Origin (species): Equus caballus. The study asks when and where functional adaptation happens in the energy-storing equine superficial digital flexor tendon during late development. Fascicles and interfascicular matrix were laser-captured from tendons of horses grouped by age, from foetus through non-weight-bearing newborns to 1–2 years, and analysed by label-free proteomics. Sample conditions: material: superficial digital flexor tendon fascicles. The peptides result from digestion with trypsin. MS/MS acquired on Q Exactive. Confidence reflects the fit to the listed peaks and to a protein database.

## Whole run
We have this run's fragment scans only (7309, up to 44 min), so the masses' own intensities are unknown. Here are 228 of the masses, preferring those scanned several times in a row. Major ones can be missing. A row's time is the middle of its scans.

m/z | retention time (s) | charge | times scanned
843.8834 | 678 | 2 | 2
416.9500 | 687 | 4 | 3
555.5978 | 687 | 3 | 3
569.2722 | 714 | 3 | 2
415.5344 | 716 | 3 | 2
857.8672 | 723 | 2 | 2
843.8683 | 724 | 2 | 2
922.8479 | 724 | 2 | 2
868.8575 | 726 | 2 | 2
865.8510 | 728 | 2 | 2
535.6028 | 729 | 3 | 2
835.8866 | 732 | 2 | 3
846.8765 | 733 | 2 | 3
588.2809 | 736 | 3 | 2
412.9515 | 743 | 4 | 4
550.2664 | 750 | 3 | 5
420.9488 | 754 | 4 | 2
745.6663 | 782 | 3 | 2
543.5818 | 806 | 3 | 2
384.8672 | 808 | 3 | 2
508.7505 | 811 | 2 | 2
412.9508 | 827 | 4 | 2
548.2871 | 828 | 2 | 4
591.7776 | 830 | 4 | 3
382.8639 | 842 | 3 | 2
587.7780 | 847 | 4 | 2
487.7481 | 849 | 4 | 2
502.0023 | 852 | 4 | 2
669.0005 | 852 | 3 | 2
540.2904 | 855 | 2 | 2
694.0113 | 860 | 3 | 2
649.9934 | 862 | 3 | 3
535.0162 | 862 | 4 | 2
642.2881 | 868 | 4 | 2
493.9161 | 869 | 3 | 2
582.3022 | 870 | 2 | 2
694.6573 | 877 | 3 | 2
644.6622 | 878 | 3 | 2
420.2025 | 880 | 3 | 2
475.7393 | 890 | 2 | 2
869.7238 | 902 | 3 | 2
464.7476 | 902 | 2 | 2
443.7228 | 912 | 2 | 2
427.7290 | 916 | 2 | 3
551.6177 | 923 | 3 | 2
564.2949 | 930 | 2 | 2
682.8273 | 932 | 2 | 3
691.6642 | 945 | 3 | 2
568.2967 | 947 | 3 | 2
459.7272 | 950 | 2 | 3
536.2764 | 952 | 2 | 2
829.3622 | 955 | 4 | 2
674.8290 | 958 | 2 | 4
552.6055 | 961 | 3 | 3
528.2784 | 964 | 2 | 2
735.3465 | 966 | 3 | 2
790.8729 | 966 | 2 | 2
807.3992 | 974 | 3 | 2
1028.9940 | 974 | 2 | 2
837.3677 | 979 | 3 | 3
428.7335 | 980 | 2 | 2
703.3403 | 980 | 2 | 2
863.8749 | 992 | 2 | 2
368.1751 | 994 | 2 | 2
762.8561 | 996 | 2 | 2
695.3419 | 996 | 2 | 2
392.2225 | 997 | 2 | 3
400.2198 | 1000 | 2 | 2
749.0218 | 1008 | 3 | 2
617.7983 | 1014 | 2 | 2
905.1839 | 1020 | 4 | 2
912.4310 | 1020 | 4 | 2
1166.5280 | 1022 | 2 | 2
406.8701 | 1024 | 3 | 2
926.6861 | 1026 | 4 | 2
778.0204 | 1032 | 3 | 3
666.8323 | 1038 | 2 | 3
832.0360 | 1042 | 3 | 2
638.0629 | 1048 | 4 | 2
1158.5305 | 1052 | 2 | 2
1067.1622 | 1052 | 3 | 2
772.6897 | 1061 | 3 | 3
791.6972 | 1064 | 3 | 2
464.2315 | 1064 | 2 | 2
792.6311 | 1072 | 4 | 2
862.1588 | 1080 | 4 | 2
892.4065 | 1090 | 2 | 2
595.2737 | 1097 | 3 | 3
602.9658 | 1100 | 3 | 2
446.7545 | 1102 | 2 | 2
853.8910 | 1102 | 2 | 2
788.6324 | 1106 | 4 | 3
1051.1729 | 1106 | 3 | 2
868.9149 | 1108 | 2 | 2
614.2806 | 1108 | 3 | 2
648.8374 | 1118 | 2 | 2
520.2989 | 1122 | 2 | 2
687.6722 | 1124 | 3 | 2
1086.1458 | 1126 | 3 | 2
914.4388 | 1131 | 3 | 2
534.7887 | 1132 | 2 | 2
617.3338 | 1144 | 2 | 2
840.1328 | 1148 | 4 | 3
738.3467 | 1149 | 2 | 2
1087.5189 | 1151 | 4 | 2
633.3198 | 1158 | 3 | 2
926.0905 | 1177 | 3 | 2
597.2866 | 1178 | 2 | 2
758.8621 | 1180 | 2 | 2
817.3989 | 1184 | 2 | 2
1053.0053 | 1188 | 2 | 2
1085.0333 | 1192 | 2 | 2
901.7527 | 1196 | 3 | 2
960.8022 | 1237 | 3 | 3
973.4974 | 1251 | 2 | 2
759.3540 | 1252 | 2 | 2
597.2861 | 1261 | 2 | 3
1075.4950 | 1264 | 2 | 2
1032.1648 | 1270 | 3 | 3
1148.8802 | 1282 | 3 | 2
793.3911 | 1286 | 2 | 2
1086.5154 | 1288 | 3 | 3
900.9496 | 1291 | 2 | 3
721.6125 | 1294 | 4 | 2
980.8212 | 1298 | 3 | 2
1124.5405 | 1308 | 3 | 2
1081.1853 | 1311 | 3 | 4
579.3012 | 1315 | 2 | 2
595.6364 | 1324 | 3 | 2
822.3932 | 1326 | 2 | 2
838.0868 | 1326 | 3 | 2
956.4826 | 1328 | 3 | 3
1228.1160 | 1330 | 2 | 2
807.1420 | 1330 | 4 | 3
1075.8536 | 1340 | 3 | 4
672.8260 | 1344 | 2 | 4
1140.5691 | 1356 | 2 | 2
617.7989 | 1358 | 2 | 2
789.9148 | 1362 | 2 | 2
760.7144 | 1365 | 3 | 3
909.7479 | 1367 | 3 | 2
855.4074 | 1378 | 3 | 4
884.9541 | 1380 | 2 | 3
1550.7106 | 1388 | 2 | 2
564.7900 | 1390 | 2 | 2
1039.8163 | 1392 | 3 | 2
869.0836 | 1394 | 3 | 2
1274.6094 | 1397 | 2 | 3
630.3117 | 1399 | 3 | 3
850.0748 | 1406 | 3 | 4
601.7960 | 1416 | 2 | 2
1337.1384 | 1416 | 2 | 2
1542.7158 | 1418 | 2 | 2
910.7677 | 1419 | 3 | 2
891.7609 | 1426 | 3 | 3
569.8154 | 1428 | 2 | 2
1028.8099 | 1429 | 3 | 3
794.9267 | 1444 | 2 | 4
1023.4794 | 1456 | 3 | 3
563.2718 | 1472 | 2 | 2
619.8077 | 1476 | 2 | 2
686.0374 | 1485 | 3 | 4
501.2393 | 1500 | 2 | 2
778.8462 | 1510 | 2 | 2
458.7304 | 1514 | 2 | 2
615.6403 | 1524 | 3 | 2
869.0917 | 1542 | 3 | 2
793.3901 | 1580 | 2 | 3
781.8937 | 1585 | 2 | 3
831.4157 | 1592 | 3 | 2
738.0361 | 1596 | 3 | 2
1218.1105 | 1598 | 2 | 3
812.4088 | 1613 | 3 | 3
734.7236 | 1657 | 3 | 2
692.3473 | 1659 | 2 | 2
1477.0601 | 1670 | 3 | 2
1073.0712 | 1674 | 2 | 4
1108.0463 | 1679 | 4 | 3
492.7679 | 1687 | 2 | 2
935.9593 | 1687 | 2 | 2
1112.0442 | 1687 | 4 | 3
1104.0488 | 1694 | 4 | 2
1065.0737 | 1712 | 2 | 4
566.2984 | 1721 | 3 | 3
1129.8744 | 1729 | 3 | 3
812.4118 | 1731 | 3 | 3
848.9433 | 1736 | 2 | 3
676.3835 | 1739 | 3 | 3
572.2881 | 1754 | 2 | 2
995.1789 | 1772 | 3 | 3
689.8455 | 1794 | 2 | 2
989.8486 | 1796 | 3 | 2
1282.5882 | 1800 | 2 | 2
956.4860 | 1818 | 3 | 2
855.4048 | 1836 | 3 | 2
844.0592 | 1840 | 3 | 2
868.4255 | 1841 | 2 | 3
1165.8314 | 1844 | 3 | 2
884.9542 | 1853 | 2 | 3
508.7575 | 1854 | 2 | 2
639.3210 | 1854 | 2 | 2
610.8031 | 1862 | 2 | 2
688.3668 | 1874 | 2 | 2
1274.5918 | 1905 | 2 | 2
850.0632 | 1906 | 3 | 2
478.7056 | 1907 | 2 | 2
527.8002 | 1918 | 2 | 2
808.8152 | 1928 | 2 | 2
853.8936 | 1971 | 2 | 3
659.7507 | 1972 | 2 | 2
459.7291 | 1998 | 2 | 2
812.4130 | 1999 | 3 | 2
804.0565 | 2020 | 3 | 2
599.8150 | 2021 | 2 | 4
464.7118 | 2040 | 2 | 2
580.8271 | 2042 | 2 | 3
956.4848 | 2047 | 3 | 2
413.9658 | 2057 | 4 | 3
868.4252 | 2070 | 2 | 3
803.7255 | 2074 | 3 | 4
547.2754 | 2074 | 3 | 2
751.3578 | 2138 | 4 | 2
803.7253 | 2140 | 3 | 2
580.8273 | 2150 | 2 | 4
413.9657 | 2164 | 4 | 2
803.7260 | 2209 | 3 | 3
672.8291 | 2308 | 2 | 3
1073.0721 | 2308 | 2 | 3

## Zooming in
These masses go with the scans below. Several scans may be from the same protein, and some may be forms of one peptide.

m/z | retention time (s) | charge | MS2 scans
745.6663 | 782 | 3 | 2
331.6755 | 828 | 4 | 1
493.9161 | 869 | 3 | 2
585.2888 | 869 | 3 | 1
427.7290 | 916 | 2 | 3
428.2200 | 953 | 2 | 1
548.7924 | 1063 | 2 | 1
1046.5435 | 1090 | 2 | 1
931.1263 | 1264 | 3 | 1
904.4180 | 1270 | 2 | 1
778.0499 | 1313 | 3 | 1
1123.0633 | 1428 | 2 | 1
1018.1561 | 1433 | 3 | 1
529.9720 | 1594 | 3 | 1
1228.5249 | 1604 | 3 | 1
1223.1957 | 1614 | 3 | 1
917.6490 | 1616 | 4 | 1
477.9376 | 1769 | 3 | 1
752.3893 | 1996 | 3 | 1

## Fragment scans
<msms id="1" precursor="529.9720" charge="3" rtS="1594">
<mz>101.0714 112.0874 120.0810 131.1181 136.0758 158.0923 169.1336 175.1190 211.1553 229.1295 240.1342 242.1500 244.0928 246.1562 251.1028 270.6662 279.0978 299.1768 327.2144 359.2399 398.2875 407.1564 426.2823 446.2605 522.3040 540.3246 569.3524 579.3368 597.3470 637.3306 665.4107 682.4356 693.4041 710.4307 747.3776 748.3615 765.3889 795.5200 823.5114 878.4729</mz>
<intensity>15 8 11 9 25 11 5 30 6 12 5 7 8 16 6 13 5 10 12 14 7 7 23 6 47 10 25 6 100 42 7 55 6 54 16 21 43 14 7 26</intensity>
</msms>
Peak identities: 175.1190 y_1 | 246.1562 y_2 | 359.2399 y_3 | 522.3040 y_4 | 637.3306 y_5 | 765.3889 y_6 | 878.4729 y_7 | 327.2144 b_3 | 426.2823 b_4 | 540.3246 b_5 | 270.6662 b_5^2 | 597.3470 b_6 | 299.1768 b_6^2 | 710.4307 b_7 | 823.5114 b_8 | 158.0923 y_1-17 | 229.1295 y_2-17 | 747.3776 y_6-18 | 748.3615 y_6-17 | 120.0810 b_2-17^2 | 579.3368 b_6-18 | 693.4041 b_7-17 | 398.2875 a_4 | 569.3524 a_6 | 682.4356 a_7 | 795.5200 a_8 | 242.1500 internal LQ | 244.0928 internal QD | 251.1028 internal DY-28 | 279.0978 internal DY | 407.1564 internal QDY | 101.0714 immonium Q | 112.0874 immonium R-17 | 136.0758 immonium Y
Ranked matches:
1. RVAVNGLLQDYLAR, 0.99

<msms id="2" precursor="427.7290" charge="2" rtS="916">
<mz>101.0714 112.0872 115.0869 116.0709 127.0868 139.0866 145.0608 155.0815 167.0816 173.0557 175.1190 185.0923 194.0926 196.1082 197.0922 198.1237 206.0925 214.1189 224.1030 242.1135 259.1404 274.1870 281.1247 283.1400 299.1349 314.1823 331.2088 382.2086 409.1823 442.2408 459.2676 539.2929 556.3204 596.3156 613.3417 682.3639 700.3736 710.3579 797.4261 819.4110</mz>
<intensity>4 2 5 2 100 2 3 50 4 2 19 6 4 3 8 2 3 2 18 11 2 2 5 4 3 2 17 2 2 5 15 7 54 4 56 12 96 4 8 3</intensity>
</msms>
Peak identities: 175.1190 y_1 | 274.1870 y_2 | 331.2088 y_3 | 459.2676 y_4 | 556.3204 y_5 | 613.3417 y_6 | 700.3736 y_7 | 797.4261 y_8 | 155.0815 b_2 | 242.1135 b_3 | 299.1349 b_4 | 314.1823 y_3-17 | 442.2408 y_4-17 | 539.2929 y_5-17 | 596.3156 y_6-17 | 682.3639 y_7-18 | 224.1030 b_3-18 | 281.1247 b_4-18 | 127.0868 a_2 | 214.1189 a_3 | 145.0608 internal SG | 167.0816 internal PS-18 | 185.0923 internal PS | 283.1400 internal GPQ | 382.2086 internal PQGV | 101.0714 immonium Q | 112.0872 immonium R-17
Ranked matches:
1. GPSGPQGVR, 0.99

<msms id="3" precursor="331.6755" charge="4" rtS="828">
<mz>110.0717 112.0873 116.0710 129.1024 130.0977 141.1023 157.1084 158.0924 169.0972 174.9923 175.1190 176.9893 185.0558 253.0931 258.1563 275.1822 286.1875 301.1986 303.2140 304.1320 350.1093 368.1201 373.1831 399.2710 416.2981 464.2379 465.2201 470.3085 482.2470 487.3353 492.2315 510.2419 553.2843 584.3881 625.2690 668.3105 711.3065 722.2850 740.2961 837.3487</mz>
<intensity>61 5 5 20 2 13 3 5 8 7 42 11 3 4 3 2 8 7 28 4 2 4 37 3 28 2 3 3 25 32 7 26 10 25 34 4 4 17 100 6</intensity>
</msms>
Peak identities: 175.1190 y_1 | 303.2140 y_2 | 416.2981 y_3 | 487.3353 y_4 | 584.3881 y_5 | 258.1563 b_2 | 373.1831 b_3 | 510.2419 b_4 | 625.2690 b_5 | 740.2961 b_6 | 837.3487 b_7 | 157.1084 y_1-18 | 158.0924 y_1-17 | 286.1875 y_2-17 | 399.2710 y_3-17 | 470.3085 y_4-17 | 492.2315 b_4-18 | 304.1320 b_5-18^2 | 722.2850 b_6-18 | 482.2470 a_4 | 141.1023 internal PA-28 | 169.0972 internal PA | 253.0931 internal DH | 368.1201 internal DHD | 110.0717 immonium H | 112.0873 immonium R-17
Ranked matches:
1. RTDHDDPALKR, 0.99

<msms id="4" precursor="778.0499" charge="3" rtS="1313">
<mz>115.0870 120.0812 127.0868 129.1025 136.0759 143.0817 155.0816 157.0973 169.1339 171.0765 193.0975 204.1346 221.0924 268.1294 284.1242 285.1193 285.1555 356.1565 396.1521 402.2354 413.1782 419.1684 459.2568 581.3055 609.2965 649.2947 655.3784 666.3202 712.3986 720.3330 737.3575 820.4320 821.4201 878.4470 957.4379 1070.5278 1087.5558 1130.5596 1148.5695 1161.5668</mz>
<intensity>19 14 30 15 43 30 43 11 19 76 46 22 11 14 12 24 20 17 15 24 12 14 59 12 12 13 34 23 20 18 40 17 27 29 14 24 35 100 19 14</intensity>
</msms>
Peak identities: -
Ranked matches: unidentified

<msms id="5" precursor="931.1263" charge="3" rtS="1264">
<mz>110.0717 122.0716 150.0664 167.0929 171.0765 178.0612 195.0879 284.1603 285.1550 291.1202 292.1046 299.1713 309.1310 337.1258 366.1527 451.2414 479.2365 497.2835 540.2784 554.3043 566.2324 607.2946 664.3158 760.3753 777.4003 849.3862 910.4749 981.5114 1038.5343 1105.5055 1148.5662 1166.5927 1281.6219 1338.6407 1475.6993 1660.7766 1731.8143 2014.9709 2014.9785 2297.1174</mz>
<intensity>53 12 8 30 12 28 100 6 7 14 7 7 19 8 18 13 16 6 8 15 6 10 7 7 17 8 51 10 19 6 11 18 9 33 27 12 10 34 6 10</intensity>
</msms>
Peak identities: 497.2835 y_5 | 554.3043 y_6 | 910.4749 y_10 | 981.5114 y_11 | 1038.5343 y_12 | 1166.5927 y_13 | 1281.6219 y_14 | 1338.6407 y_15 | 1475.6993 y_16 | 1660.7766 y_18 | 1731.8143 y_19 | 2014.9709 y_22 | 195.0879 b_2 | 309.1310 b_3 | 366.1527 b_4 | 479.2365 b_5 | 607.2946 b_6 | 664.3158 b_7 | 777.4003 b_8 | 291.1202 b_3-18 | 292.1046 b_3-17 | 760.3753 b_8-17 | 167.0929 a_2 | 451.2414 a_5 | 171.0765 internal P[+15.9949]G | 284.1603 internal GLP[+15.9949] | 285.1550 internal NGL | 299.1713 internal GLQ | 540.2784 internal P[+15.9949]GLAGQ | 110.0717 immonium H
Ranked matches:
1. GHNGLQGLP[+15.9949]GLAGQHGDQGAP[+15.9949]GSVGPAGPR, 0.70

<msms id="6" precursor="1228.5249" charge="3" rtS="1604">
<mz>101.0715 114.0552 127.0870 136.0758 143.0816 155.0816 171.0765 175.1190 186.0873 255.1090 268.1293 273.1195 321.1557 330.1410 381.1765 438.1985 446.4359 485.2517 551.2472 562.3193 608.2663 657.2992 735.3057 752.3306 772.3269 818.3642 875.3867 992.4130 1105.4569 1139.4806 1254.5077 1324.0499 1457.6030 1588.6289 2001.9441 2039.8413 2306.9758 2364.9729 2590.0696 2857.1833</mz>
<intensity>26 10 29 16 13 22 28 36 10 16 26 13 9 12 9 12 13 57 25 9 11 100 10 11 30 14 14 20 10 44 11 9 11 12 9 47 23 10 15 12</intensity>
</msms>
Peak identities: 175.1190 y_1 | 485.2517 y_3 | 657.2992 y_5 | 772.3269 y_6 | 992.4130 y_8 | 1139.4806 y_9 | 1254.5077 y_10 | 1588.6289 y_14 | 2039.8413 y_19 | 1105.4569 y_21^2 | 2306.9758 y_22 | 2590.0696 y_25 | 1324.0499 y_26^2 | 2857.1833 y_28 | 1457.6030 y_29^2 | 273.1195 b_3 | 330.1410 b_4 | 321.1557 y_2-17 | 255.1090 b_3-18 | 752.3306 b_9-18 | 127.0870 internal GP-28 | 143.0816 internal P[+15.9949]G-28 | 155.0816 internal GP | 171.0765 internal P[+15.9949]G | 186.0873 internal QG | 268.1293 internal GPP[+15.9949] | 381.1765 internal PP[+15.9949]GP[+15.9949] | 438.1985 internal P[+15.9949]GPP[+15.9949]G | 551.2472 internal PP[+15.9949]GP[+15.9949]P[+15.9949]G | 101.0715 immonium Q | 136.0758 immonium Y
Ranked matches:
1. GSQGSQGPAGPP[+15.9949]GP[+15.9949]P[+15.9949]GPP[+15.9949]GPP[+15.9949]GPSGGGYDFGYDGDFYR, 0.30
2. GSQGSQGPAGP[+15.9949]P[+15.9949]GPP[+15.9949]GPP[+15.9949]GPP[+15.9949]GPSGGGYDFGYDGDFYR, 0.05

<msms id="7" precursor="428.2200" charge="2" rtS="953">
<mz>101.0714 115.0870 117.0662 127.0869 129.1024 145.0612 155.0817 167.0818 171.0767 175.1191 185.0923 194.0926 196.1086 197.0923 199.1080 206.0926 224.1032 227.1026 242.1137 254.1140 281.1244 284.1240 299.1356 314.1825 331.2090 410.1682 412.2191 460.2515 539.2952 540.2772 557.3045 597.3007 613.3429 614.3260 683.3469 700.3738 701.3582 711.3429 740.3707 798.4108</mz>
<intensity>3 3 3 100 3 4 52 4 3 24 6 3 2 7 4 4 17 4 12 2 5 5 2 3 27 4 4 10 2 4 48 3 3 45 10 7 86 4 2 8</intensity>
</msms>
Compared with scan 2, the neutral mass is about 0.98 Da heavier. The peaks in common include that scan's b_2, b_3, b_4, y_1 and y_3. Shifted by that mass: scan 2's y_4 to 460.2515, y_5 to 557.3045, y_6 to 614.3260, y_7 to 701.3582, y_8 to 798.4108.
Peak identities: 175.1191 y_1 | 331.2090 y_3 | 460.2515 y_4 | 557.3045 y_5 | 614.3260 y_6 | 701.3582 y_7 | 798.4108 y_8 | 155.0817 b_2 | 242.1137 b_3 | 299.1356 b_4 | 314.1825 y_3-17 | 540.2772 y_5-17 | 597.3007 y_6-17 | 683.3469 y_7-18 | 224.1032 b_3-18 | 281.1244 b_4-18 | 127.0869 a_2 | 117.0662 internal SG-28 | 145.0612 internal SG | 167.0818 internal PS-18 | 185.0923 internal PS | 199.1080 internal PQ[+0.9840]-28 | 227.1026 internal PQ[+0.9840] | 284.1240 internal GPQ[+0.9840]
Ranked matches:
1. GPSGPQ[+0.9840]GVR, 0.99

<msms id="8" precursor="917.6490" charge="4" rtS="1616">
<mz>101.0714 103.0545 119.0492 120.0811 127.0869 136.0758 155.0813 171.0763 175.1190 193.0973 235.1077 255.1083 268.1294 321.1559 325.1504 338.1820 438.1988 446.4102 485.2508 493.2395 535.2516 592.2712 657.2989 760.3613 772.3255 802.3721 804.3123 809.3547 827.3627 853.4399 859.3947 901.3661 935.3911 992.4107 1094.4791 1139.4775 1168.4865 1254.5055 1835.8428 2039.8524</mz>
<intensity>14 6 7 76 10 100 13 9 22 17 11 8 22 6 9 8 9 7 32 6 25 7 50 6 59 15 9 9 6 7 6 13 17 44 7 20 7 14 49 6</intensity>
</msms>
Peak identities: 175.1190 y_1 | 338.1820 y_2 | 485.2508 y_3 | 657.2989 y_5 | 772.3255 y_6 | 935.3911 y_7 | 992.4107 y_8 | 1139.4775 y_9 | 1254.5055 y_10 | 2039.8524 y_19 | 827.3627 b_10 | 1094.4791 b_13 | 321.1559 y_2-17 | 255.1083 b_3-18 | 809.3547 b_10-18 | 127.0869 internal GP-28 | 155.0813 internal GP | 171.0763 internal P[+15.9949]G | 268.1294 internal GPP[+15.9949] | 325.1504 internal GPP[+15.9949]G | 493.2395 internal PAGPP[+15.9949]G | 535.2516 internal P[+15.9949]P[+15.9949]GPPG | 101.0714 immonium Q | 120.0811 immonium F | 136.0758 immonium Y
Ranked matches:
1. GSQGSQGPAGPP[+15.9949]GP[+15.9949]P[+15.9949]GPPGP[+15.9949]PGPSGGGYDFGYDGDFYR, 0.05
2. GSQGSQGPAGP[+15.9949]PGP[+15.9949]P[+15.9949]GPPGPP[+15.9949]GPSGGGYDFGYDGDFYR, 0.05
3. GSQGSQGPAGP[+15.9949]PGPP[+15.9949]GPP[+15.9949]GP[+15.9949]PGPSGGGYDFGYDGDFYR, 0.05
4. GSQGSQGPAGP[+15.9949]PGP[+15.9949]P[+15.9949]GPP[+15.9949]GPPGPSGGGYDFGYDGDFYR, 0.05

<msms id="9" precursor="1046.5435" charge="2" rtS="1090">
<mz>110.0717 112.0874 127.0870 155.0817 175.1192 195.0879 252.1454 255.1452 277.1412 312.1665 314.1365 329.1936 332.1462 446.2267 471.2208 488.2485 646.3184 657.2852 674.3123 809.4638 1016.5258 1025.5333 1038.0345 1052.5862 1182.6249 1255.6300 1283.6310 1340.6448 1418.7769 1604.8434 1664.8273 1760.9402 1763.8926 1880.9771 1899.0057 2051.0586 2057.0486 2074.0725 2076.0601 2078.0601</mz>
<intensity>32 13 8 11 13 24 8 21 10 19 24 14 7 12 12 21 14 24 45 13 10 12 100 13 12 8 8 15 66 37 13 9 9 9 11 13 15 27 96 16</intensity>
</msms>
Peak identities: 175.1192 y_1 | 329.1936 y_3 | 809.4638 y_9 | 1052.5862 y_12 | 1418.7769 y_16 | 1604.8434 y_18 | 1760.9402 y_19 | 195.0879 b_2 | 332.1462 b_3 | 488.2485 b_4 | 674.3123 b_6 | 1283.6310 b_13 | 1340.6448 b_14 | 1664.8273 b_18 | 1763.8926 b_19 | 255.1452 y_2-17 | 312.1665 y_3-17 | 1880.9771 y_20-17 | 314.1365 b_3-18 | 471.2208 b_4-17 | 657.2852 b_6-17 | 646.3184 a_6 | 1255.6300 a_13 | 1038.0345 p-17^2 | 127.0870 internal GP-28 | 155.0817 internal GP | 110.0717 immonium H | 112.0874 immonium R-17
Ranked matches:
1. HGHRGEP[+15.9949]GPVGSVGPVGAVGPR, 0.35

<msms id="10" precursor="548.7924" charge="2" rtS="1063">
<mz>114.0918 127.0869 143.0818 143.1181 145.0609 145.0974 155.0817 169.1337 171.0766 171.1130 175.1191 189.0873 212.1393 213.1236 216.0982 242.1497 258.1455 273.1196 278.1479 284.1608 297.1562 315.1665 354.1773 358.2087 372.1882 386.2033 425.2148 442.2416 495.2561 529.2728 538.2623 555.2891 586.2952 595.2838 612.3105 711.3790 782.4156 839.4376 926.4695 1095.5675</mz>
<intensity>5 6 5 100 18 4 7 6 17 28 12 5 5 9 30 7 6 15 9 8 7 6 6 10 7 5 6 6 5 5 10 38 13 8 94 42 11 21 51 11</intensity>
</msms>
Peak identities: 175.1191 y_1 | 442.2416 y_4 | 555.2891 y_5 | 612.3105 y_6 | 711.3790 y_7 | 782.4156 y_8 | 839.4376 y_9 | 926.4695 y_10 | 171.1130 b_2 | 258.1455 b_3 | 315.1665 b_4 | 386.2033 b_5 | 425.2148 y_4-17 | 538.2623 y_5-17 | 595.2838 y_6-17 | 297.1562 b_4-18 | 143.1181 a_2 | 358.2087 a_5 | 127.0869 internal GP-28 | 143.0818 internal GP[+15.9949]-28 | 145.0609 internal SG | 155.0817 internal GP | 171.0766 internal GP[+15.9949] | 216.0982 internal SGA
Ranked matches:
1. GISGAVGP[+15.9949]P[+15.9949]GPR, 0.70

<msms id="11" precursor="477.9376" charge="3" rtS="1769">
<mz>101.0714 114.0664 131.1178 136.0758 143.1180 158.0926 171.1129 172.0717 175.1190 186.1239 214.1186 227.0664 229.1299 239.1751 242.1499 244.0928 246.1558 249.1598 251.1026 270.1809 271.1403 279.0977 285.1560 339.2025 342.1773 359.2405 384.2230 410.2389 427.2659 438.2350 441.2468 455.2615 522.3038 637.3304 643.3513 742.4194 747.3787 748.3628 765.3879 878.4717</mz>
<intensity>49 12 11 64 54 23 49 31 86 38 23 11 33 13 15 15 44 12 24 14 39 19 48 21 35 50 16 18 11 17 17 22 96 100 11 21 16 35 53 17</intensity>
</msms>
Against scan 1, this peptide measures about 156.10 Da lighter. Recurring here: scan 1's y_1, y_2, y_3, y_4, y_5, y_6 and y_7. Moved by the same mass: that scan's b_3 to 171.1129 (b_2 here), b_4 to 270.1809 (b_3 here), b_5 to 384.2230 (b_4 here), b_6 to 441.2468 (b_5 here).
Peak identities: 175.1190 y_1 | 246.1558 y_2 | 359.2405 y_3 | 522.3038 y_4 | 637.3304 y_5 | 765.3879 y_6 | 878.4717 y_7 | 171.1129 b_2 | 270.1809 b_3 | 384.2230 b_4 | 441.2468 b_5 | 158.0926 y_1-17 | 229.1299 y_2-17 | 747.3787 y_6-18 | 748.3628 y_6-17 | 143.1180 a_2 | 172.0717 internal NG | 186.1239 internal VN-28 | 214.1186 internal VN | 242.1499 internal LQ | 244.0928 internal QD | 251.1026 internal DY-28 | 271.1403 internal VNG | 279.0977 internal DY | 285.1560 internal AVN | 342.1773 internal AVNG | 101.0714 immonium Q | 136.0758 immonium Y
Ranked matches:
1. VAVNGLLQDYLAR, 0.99

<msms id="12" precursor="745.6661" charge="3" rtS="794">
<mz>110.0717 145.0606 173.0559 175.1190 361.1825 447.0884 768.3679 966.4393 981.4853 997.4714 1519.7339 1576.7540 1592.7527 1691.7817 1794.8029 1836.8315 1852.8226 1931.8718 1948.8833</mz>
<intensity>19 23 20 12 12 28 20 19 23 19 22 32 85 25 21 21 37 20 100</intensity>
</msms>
Peak identities: 175.1190 y_1 | 361.1825 y_3 | 981.4853 y_9 | 1519.7339 y_14 | 1576.7540 y_15 | 1691.7817 y_16 | 1948.8833 y_19 | 173.0559 b_2 | 1931.8718 y_19-17 | 966.4393 y_19-17^2 | 145.0606 a_2 | 110.0717 immonium H
Ranked matches:
1. DGNP[+15.9949]GSDGPP[+15.9949]GRDGQP[+15.9949]GHKGER, 0.25
2. DGNPGSDGP[+15.9949]P[+15.9949]GRDGQP[+15.9949]GHKGER, 0.10

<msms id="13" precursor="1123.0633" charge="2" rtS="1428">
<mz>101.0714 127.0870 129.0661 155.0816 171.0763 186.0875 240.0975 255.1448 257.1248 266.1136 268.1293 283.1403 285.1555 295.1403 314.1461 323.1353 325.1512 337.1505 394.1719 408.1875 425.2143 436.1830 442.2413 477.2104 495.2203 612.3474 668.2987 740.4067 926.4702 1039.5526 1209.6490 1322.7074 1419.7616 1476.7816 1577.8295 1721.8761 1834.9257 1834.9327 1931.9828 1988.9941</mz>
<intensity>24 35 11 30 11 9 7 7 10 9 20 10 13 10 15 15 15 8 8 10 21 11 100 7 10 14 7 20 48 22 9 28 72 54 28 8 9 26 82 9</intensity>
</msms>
Peak identities: 442.2413 y_4 | 612.3474 y_6 | 740.4067 y_7 | 926.4702 y_9 | 1039.5526 y_10 | 1209.6490 y_12 | 1322.7074 y_13 | 1419.7616 y_14 | 1476.7816 y_15 | 1577.8295 y_16 | 1721.8761 y_18 | 1834.9327 y_19 | 1931.9828 y_20 | 1988.9941 y_21 | 129.0661 b_2 | 257.1248 b_3 | 314.1461 b_4 | 668.2987 b_8 | 255.1448 y_2-17 | 425.2143 y_4-17 | 240.0975 b_3-17 | 394.1719 b_5-17 | 101.0714 a_2 | 127.0870 internal GP-28 | 155.0816 internal GP | 171.0763 internal P[+15.9949]G | 186.0875 internal QG | 268.1293 internal GPP[+15.9949] | 283.1403 internal QGP | 325.1512 internal GPP[+15.9949]G
Ranked matches:
1. GAQGPP[+15.9949]GSTGPP[+15.9949]GLIGEQGIP[+15.9949]GPR, 0.70

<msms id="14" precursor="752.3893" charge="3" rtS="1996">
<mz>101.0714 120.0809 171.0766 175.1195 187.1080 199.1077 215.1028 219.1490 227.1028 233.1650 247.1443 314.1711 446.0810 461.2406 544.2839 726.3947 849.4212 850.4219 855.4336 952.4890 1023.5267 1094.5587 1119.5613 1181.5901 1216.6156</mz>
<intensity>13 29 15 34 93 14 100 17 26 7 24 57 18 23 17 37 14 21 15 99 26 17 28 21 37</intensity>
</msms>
Peak identities: 175.1195 y_1 | 726.3947 y_5 | 855.4336 y_6 | 952.4890 y_7 | 1023.5267 y_8 | 1094.5587 y_9 | 1181.5901 y_10 | 215.1028 b_2 | 314.1711 b_3 | 461.2406 b_4 | 187.1080 a_2 | 199.1077 internal PE-28 | 219.1490 internal VF-28 | 227.1028 internal PE | 247.1443 internal VF | 101.0714 immonium Q | 120.0809 immonium F
Ranked matches:
1. DVVFLIDGSQSAAPEFQYIR, 0.90

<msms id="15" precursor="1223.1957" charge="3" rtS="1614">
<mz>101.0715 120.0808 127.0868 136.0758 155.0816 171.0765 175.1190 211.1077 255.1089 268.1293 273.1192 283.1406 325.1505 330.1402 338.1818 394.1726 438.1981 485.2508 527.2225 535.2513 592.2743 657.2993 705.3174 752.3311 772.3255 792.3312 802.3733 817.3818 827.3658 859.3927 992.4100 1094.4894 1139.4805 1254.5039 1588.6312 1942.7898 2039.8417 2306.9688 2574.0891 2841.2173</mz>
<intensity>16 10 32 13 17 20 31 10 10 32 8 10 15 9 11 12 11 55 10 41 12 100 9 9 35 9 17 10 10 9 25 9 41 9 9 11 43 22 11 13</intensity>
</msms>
Peak identities: 175.1190 y_1 | 338.1818 y_2 | 485.2508 y_3 | 657.2993 y_5 | 772.3255 y_6 | 992.4100 y_8 | 1139.4805 y_9 | 1254.5039 y_10 | 1588.6312 y_14 | 1942.7898 y_18 | 2039.8417 y_19 | 2306.9688 y_22 | 2574.0891 y_25 | 2841.2173 y_28 | 273.1192 b_3 | 330.1402 b_4 | 827.3658 b_10 | 1094.4894 b_13 | 255.1089 b_3-18 | 527.2225 b_6-18 | 752.3311 b_9-18 | 127.0868 internal GP-28 | 155.0816 internal GP | 171.0765 internal P[+15.9949]G | 211.1077 internal PP[+15.9949] | 268.1293 internal GPP[+15.9949] | 283.1406 internal QGP | 325.1505 internal GPP[+15.9949]G | 438.1981 internal P[+15.9949]GPP[+15.9949]G | 535.2513 internal PP[+15.9949]GPP[+15.9949]G | 101.0715 immonium Q | 120.0808 immonium F | 136.0758 immonium Y
Ranked matches:
1. GSQGSQGPAGPP[+15.9949]GPP[+15.9949]GPP[+15.9949]GPP[+15.9949]GPSGGGYDFGYDGDFYR, 0.35

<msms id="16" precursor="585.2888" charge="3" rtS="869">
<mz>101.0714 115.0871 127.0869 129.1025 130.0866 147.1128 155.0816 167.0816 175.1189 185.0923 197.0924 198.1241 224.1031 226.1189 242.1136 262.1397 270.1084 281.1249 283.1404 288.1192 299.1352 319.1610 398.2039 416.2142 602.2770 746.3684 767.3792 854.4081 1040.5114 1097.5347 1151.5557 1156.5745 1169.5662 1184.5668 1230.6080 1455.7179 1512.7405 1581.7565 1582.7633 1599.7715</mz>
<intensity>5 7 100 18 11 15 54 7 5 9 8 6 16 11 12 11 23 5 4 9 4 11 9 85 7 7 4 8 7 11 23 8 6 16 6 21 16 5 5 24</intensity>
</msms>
Peak identities: -
Ranked matches: unknown

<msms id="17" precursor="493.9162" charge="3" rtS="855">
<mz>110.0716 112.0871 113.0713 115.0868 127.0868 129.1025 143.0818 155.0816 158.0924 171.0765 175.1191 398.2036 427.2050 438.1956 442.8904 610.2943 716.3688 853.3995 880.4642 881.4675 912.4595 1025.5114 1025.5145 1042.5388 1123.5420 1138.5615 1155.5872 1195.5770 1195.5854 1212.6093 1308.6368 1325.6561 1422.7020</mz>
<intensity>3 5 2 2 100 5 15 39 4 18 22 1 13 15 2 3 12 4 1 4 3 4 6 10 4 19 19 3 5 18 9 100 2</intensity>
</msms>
Peak identities: 175.1191 y_1 | 716.3688 y_7 | 1042.5388 y_10 | 1155.5872 y_11 | 1212.6093 y_12 | 1325.6561 y_13 | 1422.7020 y_14 | 155.0816 b_2 | 438.1956 b_5 | 158.0924 y_1-17 | 912.4595 y_9-17 | 1025.5114 y_10-17 | 1138.5615 y_11-17 | 1195.5854 y_12-17 | 1308.6368 y_13-17 | 127.0868 a_2 | 143.0818 internal P[+15.9949]G-28 | 171.0765 internal P[+15.9949]G | 610.2943 internal P[+15.9949]GP[+15.9949]P[+15.9949]GR | 112.0871 immonium R-17
Ranked matches:
1. GPP[+15.9949]GP[+15.9949]P[+15.9949]GRP[+15.9949]GNSGIR, 0.75

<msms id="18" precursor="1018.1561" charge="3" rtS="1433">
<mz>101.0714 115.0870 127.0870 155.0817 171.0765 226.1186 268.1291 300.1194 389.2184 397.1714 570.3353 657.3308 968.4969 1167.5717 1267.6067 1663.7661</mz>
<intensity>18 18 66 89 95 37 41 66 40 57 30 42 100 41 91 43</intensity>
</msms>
Peak identities: 570.3353 y_6 | 968.4969 y_10 | 1267.6067 y_13 | 1663.7661 y_17 | 155.0817 b_2 | 127.0870 a_2 | 171.0765 internal P[+15.9949]G | 226.1186 internal PQ | 268.1291 internal GPP[+15.9949] | 300.1194 internal P[+15.9949]GE | 397.1714 internal PP[+15.9949]GE | 101.0714 immonium Q
Ranked matches:
1. GPQGLQGQQGGVGPAGPP[+15.9949]GEP[+15.9949]GEP[+15.9949]GPMGPIGAR, 0.30

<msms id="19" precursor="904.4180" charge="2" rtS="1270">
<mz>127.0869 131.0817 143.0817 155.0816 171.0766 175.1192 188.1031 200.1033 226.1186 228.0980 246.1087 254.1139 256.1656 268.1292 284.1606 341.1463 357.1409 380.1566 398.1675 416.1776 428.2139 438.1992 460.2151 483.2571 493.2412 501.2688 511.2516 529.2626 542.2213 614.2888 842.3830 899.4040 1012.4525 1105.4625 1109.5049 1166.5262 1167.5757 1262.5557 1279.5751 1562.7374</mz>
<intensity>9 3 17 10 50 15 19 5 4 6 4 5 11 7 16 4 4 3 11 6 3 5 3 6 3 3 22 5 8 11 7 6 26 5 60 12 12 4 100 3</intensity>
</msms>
Peak identities: 175.1192 y_1 | 460.2151 y_4 | 614.2888 y_6 | 842.3830 y_8 | 899.4040 y_9 | 1012.4525 y_10 | 1109.5049 y_11 | 1166.5262 y_12 | 1279.5751 y_13 | 1562.7374 y_16 | 246.1087 b_3 | 416.1776 b_5 | 529.2626 b_6 | 1262.5557 y_13-17 | 228.0980 b_3-18 | 341.1463 b_4-18 | 398.1675 b_5-18 | 511.2516 b_6-18 | 501.2688 a_6 | 127.0869 internal GP-28 | 143.0817 internal P[+15.9949]G-28 | 155.0816 internal GP | 171.0766 internal P[+15.9949]G | 268.1292 internal P[+15.9949]GP | 284.1606 internal P[+15.9949]GL | 438.1992 internal P[+15.9949]GPP[+15.9949]G
Ranked matches:
1. SGTP[+15.9949]GLP[+15.9949]GPP[+15.9949]GPMGPP[+15.9949]GDR, 0.75

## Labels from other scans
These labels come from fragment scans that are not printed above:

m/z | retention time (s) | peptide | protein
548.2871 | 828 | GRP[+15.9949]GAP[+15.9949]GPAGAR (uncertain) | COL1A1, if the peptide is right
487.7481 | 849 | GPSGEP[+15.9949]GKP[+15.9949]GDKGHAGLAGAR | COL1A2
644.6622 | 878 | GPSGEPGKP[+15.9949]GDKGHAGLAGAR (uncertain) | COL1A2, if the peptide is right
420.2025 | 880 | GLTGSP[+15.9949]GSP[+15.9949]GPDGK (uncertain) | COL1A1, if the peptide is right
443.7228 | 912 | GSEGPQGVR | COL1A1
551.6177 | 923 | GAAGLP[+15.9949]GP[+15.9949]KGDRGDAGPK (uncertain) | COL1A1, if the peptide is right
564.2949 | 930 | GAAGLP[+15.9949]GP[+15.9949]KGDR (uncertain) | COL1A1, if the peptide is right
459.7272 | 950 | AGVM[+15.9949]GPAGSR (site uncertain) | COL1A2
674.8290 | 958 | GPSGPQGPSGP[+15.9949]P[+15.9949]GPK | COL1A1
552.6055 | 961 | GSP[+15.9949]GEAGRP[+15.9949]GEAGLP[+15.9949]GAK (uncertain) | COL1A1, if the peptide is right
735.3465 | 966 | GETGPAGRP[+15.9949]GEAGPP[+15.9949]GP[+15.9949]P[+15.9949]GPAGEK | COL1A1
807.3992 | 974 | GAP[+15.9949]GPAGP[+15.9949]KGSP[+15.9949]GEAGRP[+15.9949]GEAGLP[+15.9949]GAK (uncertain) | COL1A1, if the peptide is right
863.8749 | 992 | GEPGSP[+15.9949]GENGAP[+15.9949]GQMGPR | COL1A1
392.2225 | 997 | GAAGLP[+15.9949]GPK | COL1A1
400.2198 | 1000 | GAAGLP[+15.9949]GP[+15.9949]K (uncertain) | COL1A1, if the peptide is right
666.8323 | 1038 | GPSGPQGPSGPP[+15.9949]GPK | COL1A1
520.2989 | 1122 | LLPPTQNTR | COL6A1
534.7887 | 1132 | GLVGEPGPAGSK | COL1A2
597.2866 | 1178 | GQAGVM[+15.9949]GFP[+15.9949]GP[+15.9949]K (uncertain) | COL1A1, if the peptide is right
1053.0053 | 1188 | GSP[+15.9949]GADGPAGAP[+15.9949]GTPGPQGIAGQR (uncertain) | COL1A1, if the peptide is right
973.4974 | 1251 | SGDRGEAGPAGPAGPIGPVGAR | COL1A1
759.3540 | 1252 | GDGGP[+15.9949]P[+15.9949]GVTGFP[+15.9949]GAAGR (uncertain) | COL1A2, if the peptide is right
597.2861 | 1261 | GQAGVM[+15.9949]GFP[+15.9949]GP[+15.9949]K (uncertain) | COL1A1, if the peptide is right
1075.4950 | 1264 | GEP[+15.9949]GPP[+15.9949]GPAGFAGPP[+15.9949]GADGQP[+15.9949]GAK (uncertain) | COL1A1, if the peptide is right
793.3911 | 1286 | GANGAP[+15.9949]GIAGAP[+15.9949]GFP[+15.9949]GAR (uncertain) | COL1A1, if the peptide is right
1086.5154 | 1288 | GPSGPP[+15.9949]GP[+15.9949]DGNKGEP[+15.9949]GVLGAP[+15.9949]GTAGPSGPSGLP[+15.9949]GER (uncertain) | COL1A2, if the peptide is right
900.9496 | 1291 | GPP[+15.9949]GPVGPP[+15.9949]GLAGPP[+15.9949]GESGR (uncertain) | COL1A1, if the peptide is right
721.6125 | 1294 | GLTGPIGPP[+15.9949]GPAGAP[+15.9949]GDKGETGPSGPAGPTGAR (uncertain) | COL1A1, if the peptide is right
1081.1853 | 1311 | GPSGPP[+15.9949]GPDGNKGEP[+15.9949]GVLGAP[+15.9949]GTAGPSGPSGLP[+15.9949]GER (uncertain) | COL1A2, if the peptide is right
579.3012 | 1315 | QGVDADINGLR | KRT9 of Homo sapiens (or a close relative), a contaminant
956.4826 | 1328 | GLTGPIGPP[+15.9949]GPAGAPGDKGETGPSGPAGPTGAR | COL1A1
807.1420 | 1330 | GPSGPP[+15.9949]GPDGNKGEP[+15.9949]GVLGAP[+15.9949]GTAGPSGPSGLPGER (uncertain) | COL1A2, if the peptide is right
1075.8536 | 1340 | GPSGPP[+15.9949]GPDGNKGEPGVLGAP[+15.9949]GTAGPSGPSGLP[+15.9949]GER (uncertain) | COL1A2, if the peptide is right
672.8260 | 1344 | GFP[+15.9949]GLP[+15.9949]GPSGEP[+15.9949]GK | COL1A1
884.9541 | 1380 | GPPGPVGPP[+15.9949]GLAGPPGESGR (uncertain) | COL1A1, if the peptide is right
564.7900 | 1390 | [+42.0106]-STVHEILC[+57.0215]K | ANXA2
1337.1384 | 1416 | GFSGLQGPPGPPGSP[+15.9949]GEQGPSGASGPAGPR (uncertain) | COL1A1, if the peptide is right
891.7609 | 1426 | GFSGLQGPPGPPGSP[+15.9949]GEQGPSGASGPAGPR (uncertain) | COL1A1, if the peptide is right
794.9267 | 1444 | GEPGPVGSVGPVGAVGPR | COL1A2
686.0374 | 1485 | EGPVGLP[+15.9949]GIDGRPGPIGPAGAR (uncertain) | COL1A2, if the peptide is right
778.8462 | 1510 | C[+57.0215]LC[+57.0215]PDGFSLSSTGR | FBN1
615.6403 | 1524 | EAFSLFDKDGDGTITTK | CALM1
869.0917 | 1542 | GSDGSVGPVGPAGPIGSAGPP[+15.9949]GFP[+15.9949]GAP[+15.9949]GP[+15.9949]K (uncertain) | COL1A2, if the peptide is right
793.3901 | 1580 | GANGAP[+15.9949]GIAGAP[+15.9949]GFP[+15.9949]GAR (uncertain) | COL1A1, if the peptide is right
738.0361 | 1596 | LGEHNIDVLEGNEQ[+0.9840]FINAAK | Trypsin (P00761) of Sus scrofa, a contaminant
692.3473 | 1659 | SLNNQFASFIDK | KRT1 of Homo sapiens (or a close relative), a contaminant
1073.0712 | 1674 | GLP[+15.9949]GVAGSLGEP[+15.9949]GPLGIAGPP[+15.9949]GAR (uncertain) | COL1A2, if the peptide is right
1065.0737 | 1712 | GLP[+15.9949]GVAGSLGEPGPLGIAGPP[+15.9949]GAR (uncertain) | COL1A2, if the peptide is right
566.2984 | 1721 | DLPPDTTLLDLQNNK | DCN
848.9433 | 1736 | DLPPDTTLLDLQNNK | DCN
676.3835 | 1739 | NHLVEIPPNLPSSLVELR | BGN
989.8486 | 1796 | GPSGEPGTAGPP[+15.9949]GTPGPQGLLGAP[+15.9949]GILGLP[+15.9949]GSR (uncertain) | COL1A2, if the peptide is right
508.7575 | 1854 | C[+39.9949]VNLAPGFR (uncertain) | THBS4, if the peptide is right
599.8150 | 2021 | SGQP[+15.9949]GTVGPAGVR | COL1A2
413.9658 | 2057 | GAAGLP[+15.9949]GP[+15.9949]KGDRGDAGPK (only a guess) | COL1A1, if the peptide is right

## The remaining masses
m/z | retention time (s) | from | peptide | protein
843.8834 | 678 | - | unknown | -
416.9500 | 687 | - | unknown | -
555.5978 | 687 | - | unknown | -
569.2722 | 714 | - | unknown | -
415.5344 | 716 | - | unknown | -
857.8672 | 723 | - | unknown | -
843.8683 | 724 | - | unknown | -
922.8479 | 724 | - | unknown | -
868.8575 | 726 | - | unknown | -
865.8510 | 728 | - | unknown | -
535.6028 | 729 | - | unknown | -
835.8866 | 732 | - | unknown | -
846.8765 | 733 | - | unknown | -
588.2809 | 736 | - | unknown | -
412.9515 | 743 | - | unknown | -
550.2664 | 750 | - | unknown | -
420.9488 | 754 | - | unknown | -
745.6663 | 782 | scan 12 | DGNP[+15.9949]GSDGPP[+15.9949]GRDGQP[+15.9949]GHKGER (only a guess) | COL1A2, if the peptide is right
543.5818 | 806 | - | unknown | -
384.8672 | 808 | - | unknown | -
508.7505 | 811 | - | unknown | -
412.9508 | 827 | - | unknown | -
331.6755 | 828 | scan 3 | RTDHDDPALKR | CILP2
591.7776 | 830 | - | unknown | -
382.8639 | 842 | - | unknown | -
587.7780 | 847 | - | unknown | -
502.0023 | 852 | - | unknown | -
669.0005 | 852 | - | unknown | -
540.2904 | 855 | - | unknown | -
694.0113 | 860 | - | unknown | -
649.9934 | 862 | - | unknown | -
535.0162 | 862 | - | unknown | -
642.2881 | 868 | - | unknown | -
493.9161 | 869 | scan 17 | GPP[+15.9949]GP[+15.9949]P[+15.9949]GRP[+15.9949]GNSGIR (uncertain) | COL12A1, if the peptide is right
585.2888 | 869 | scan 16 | unknown | -
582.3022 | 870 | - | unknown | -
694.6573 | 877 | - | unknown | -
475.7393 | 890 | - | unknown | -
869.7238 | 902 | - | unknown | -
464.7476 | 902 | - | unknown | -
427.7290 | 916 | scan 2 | GPSGPQGVR | COL1A2
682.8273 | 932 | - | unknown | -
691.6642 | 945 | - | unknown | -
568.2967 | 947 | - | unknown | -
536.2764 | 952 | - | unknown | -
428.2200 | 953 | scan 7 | GPSGPQ[+0.9840]GVR | COL1A2
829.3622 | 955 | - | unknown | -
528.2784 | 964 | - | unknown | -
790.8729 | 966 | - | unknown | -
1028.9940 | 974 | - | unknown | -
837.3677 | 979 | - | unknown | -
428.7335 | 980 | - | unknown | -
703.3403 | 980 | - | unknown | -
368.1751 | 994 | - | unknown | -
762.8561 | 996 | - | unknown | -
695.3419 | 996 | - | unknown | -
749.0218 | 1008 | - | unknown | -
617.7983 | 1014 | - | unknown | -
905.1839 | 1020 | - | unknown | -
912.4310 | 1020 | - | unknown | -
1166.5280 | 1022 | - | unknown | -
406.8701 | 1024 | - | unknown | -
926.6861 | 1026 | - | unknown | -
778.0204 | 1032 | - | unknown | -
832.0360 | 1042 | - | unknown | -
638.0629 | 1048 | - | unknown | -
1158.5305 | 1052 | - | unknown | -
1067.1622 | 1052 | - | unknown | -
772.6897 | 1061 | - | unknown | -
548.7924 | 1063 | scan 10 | GISGAVGP[+15.9949]P[+15.9949]GPR (uncertain) | COL12A1, if the peptide is right
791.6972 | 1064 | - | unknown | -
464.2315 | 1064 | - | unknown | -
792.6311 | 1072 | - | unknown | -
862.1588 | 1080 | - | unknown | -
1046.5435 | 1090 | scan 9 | HGHRGEP[+15.9949]GPVGSVGPVGAVGPR (only a guess) | COL1A2, if the peptide is right
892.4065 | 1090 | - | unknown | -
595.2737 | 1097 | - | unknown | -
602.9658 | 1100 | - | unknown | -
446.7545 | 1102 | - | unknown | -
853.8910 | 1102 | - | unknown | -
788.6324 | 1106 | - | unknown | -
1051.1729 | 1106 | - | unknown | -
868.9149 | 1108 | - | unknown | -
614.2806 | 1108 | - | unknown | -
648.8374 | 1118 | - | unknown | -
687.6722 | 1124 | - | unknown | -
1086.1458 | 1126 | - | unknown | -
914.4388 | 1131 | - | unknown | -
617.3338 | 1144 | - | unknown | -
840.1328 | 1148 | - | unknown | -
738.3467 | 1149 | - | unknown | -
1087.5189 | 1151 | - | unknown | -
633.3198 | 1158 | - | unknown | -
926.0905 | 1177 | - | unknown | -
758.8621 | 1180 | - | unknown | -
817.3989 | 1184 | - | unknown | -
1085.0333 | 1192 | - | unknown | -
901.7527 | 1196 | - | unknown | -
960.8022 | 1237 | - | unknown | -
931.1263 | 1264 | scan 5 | GHNGLQGLP[+15.9949]GLAGQHGDQGAP[+15.9949]GSVGPAGPR (uncertain) | COL1A2, if the peptide is right
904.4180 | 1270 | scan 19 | SGTP[+15.9949]GLP[+15.9949]GPP[+15.9949]GPMGPP[+15.9949]GDR (uncertain) | COL12A1, if the peptide is right
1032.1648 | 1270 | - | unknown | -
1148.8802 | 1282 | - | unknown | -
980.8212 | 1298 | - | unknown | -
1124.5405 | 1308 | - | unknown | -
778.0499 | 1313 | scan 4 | unknown | -
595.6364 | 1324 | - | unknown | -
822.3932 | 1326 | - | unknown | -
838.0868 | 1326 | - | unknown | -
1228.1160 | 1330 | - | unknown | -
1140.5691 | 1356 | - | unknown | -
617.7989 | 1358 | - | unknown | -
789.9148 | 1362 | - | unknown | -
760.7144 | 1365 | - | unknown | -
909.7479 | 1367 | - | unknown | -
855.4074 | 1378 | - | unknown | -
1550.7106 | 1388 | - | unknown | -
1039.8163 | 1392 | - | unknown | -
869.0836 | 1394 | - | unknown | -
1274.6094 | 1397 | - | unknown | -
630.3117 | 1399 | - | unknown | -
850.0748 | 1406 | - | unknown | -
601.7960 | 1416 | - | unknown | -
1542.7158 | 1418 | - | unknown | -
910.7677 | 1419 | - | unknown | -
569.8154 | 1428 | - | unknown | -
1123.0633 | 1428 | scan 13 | GAQGPP[+15.9949]GSTGPP[+15.9949]GLIGEQGIP[+15.9949]GPR (uncertain) | COL6A3, if the peptide is right
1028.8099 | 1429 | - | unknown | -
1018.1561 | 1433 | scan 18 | GPQGLQGQQGGVGPAGPP[+15.9949]GEP[+15.9949]GEP[+15.9949]GPMGPIGAR (only a guess) | COL5A2, if the peptide is right
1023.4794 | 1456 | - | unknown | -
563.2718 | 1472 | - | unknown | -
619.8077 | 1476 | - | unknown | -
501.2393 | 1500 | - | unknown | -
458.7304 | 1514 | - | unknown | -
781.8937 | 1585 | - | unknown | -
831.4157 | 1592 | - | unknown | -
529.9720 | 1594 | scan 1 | RVAVNGLLQDYLAR | CILP2
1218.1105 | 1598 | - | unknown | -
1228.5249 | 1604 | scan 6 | GSQGSQGPAGPP[+15.9949]GP[+15.9949]P[+15.9949]GPP[+15.9949]GPP[+15.9949]GPSGGGYDFGYDGDFYR (only a guess) | COL1A2, if the peptide is right
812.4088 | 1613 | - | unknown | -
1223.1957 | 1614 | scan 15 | GSQGSQGPAGPP[+15.9949]GPP[+15.9949]GPP[+15.9949]GPP[+15.9949]GPSGGGYDFGYDGDFYR (only a guess) | COL1A2, if the peptide is right
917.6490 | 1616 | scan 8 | GSQGSQGPAGPP[+15.9949]GP[+15.9949]P[+15.9949]GPPGP[+15.9949]PGPSGGGYDFGYDGDFYR (only a guess) | COL1A2, if the peptide is right
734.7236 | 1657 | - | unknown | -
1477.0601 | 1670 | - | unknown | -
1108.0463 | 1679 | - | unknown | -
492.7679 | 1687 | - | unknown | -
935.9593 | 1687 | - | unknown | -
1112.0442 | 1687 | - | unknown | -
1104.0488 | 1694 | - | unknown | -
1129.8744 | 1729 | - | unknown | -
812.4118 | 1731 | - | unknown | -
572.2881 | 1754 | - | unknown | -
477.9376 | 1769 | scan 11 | VAVNGLLQDYLAR | CILP2
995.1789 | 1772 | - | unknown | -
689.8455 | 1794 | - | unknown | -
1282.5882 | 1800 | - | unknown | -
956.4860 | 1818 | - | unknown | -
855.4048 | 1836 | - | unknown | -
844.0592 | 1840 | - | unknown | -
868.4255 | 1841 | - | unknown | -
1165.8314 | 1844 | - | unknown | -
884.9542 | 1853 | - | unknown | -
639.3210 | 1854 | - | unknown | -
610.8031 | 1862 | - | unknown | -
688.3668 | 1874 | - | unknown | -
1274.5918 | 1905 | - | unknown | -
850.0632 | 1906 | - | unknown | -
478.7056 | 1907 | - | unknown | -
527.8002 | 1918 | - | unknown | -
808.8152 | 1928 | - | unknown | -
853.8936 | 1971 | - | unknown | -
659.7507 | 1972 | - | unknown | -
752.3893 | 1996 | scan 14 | DVVFLIDGSQSAAPEFQYIR | COL6A3
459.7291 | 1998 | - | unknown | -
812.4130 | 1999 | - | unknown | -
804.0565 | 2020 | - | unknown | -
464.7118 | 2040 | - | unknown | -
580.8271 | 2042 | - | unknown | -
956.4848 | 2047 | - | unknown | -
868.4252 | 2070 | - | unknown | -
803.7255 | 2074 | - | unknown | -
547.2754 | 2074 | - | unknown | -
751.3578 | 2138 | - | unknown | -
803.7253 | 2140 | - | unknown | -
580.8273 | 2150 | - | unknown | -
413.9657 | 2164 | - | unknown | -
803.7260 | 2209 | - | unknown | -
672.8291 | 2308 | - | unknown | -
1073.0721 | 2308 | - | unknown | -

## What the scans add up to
- Scans 1, 3 and 11: 3 peptides of Cartilage intermediate layer protein 2 (CILP2, F7CCP9). These scans cover residues 847-857 and 1021-1034 of its 1157 residues.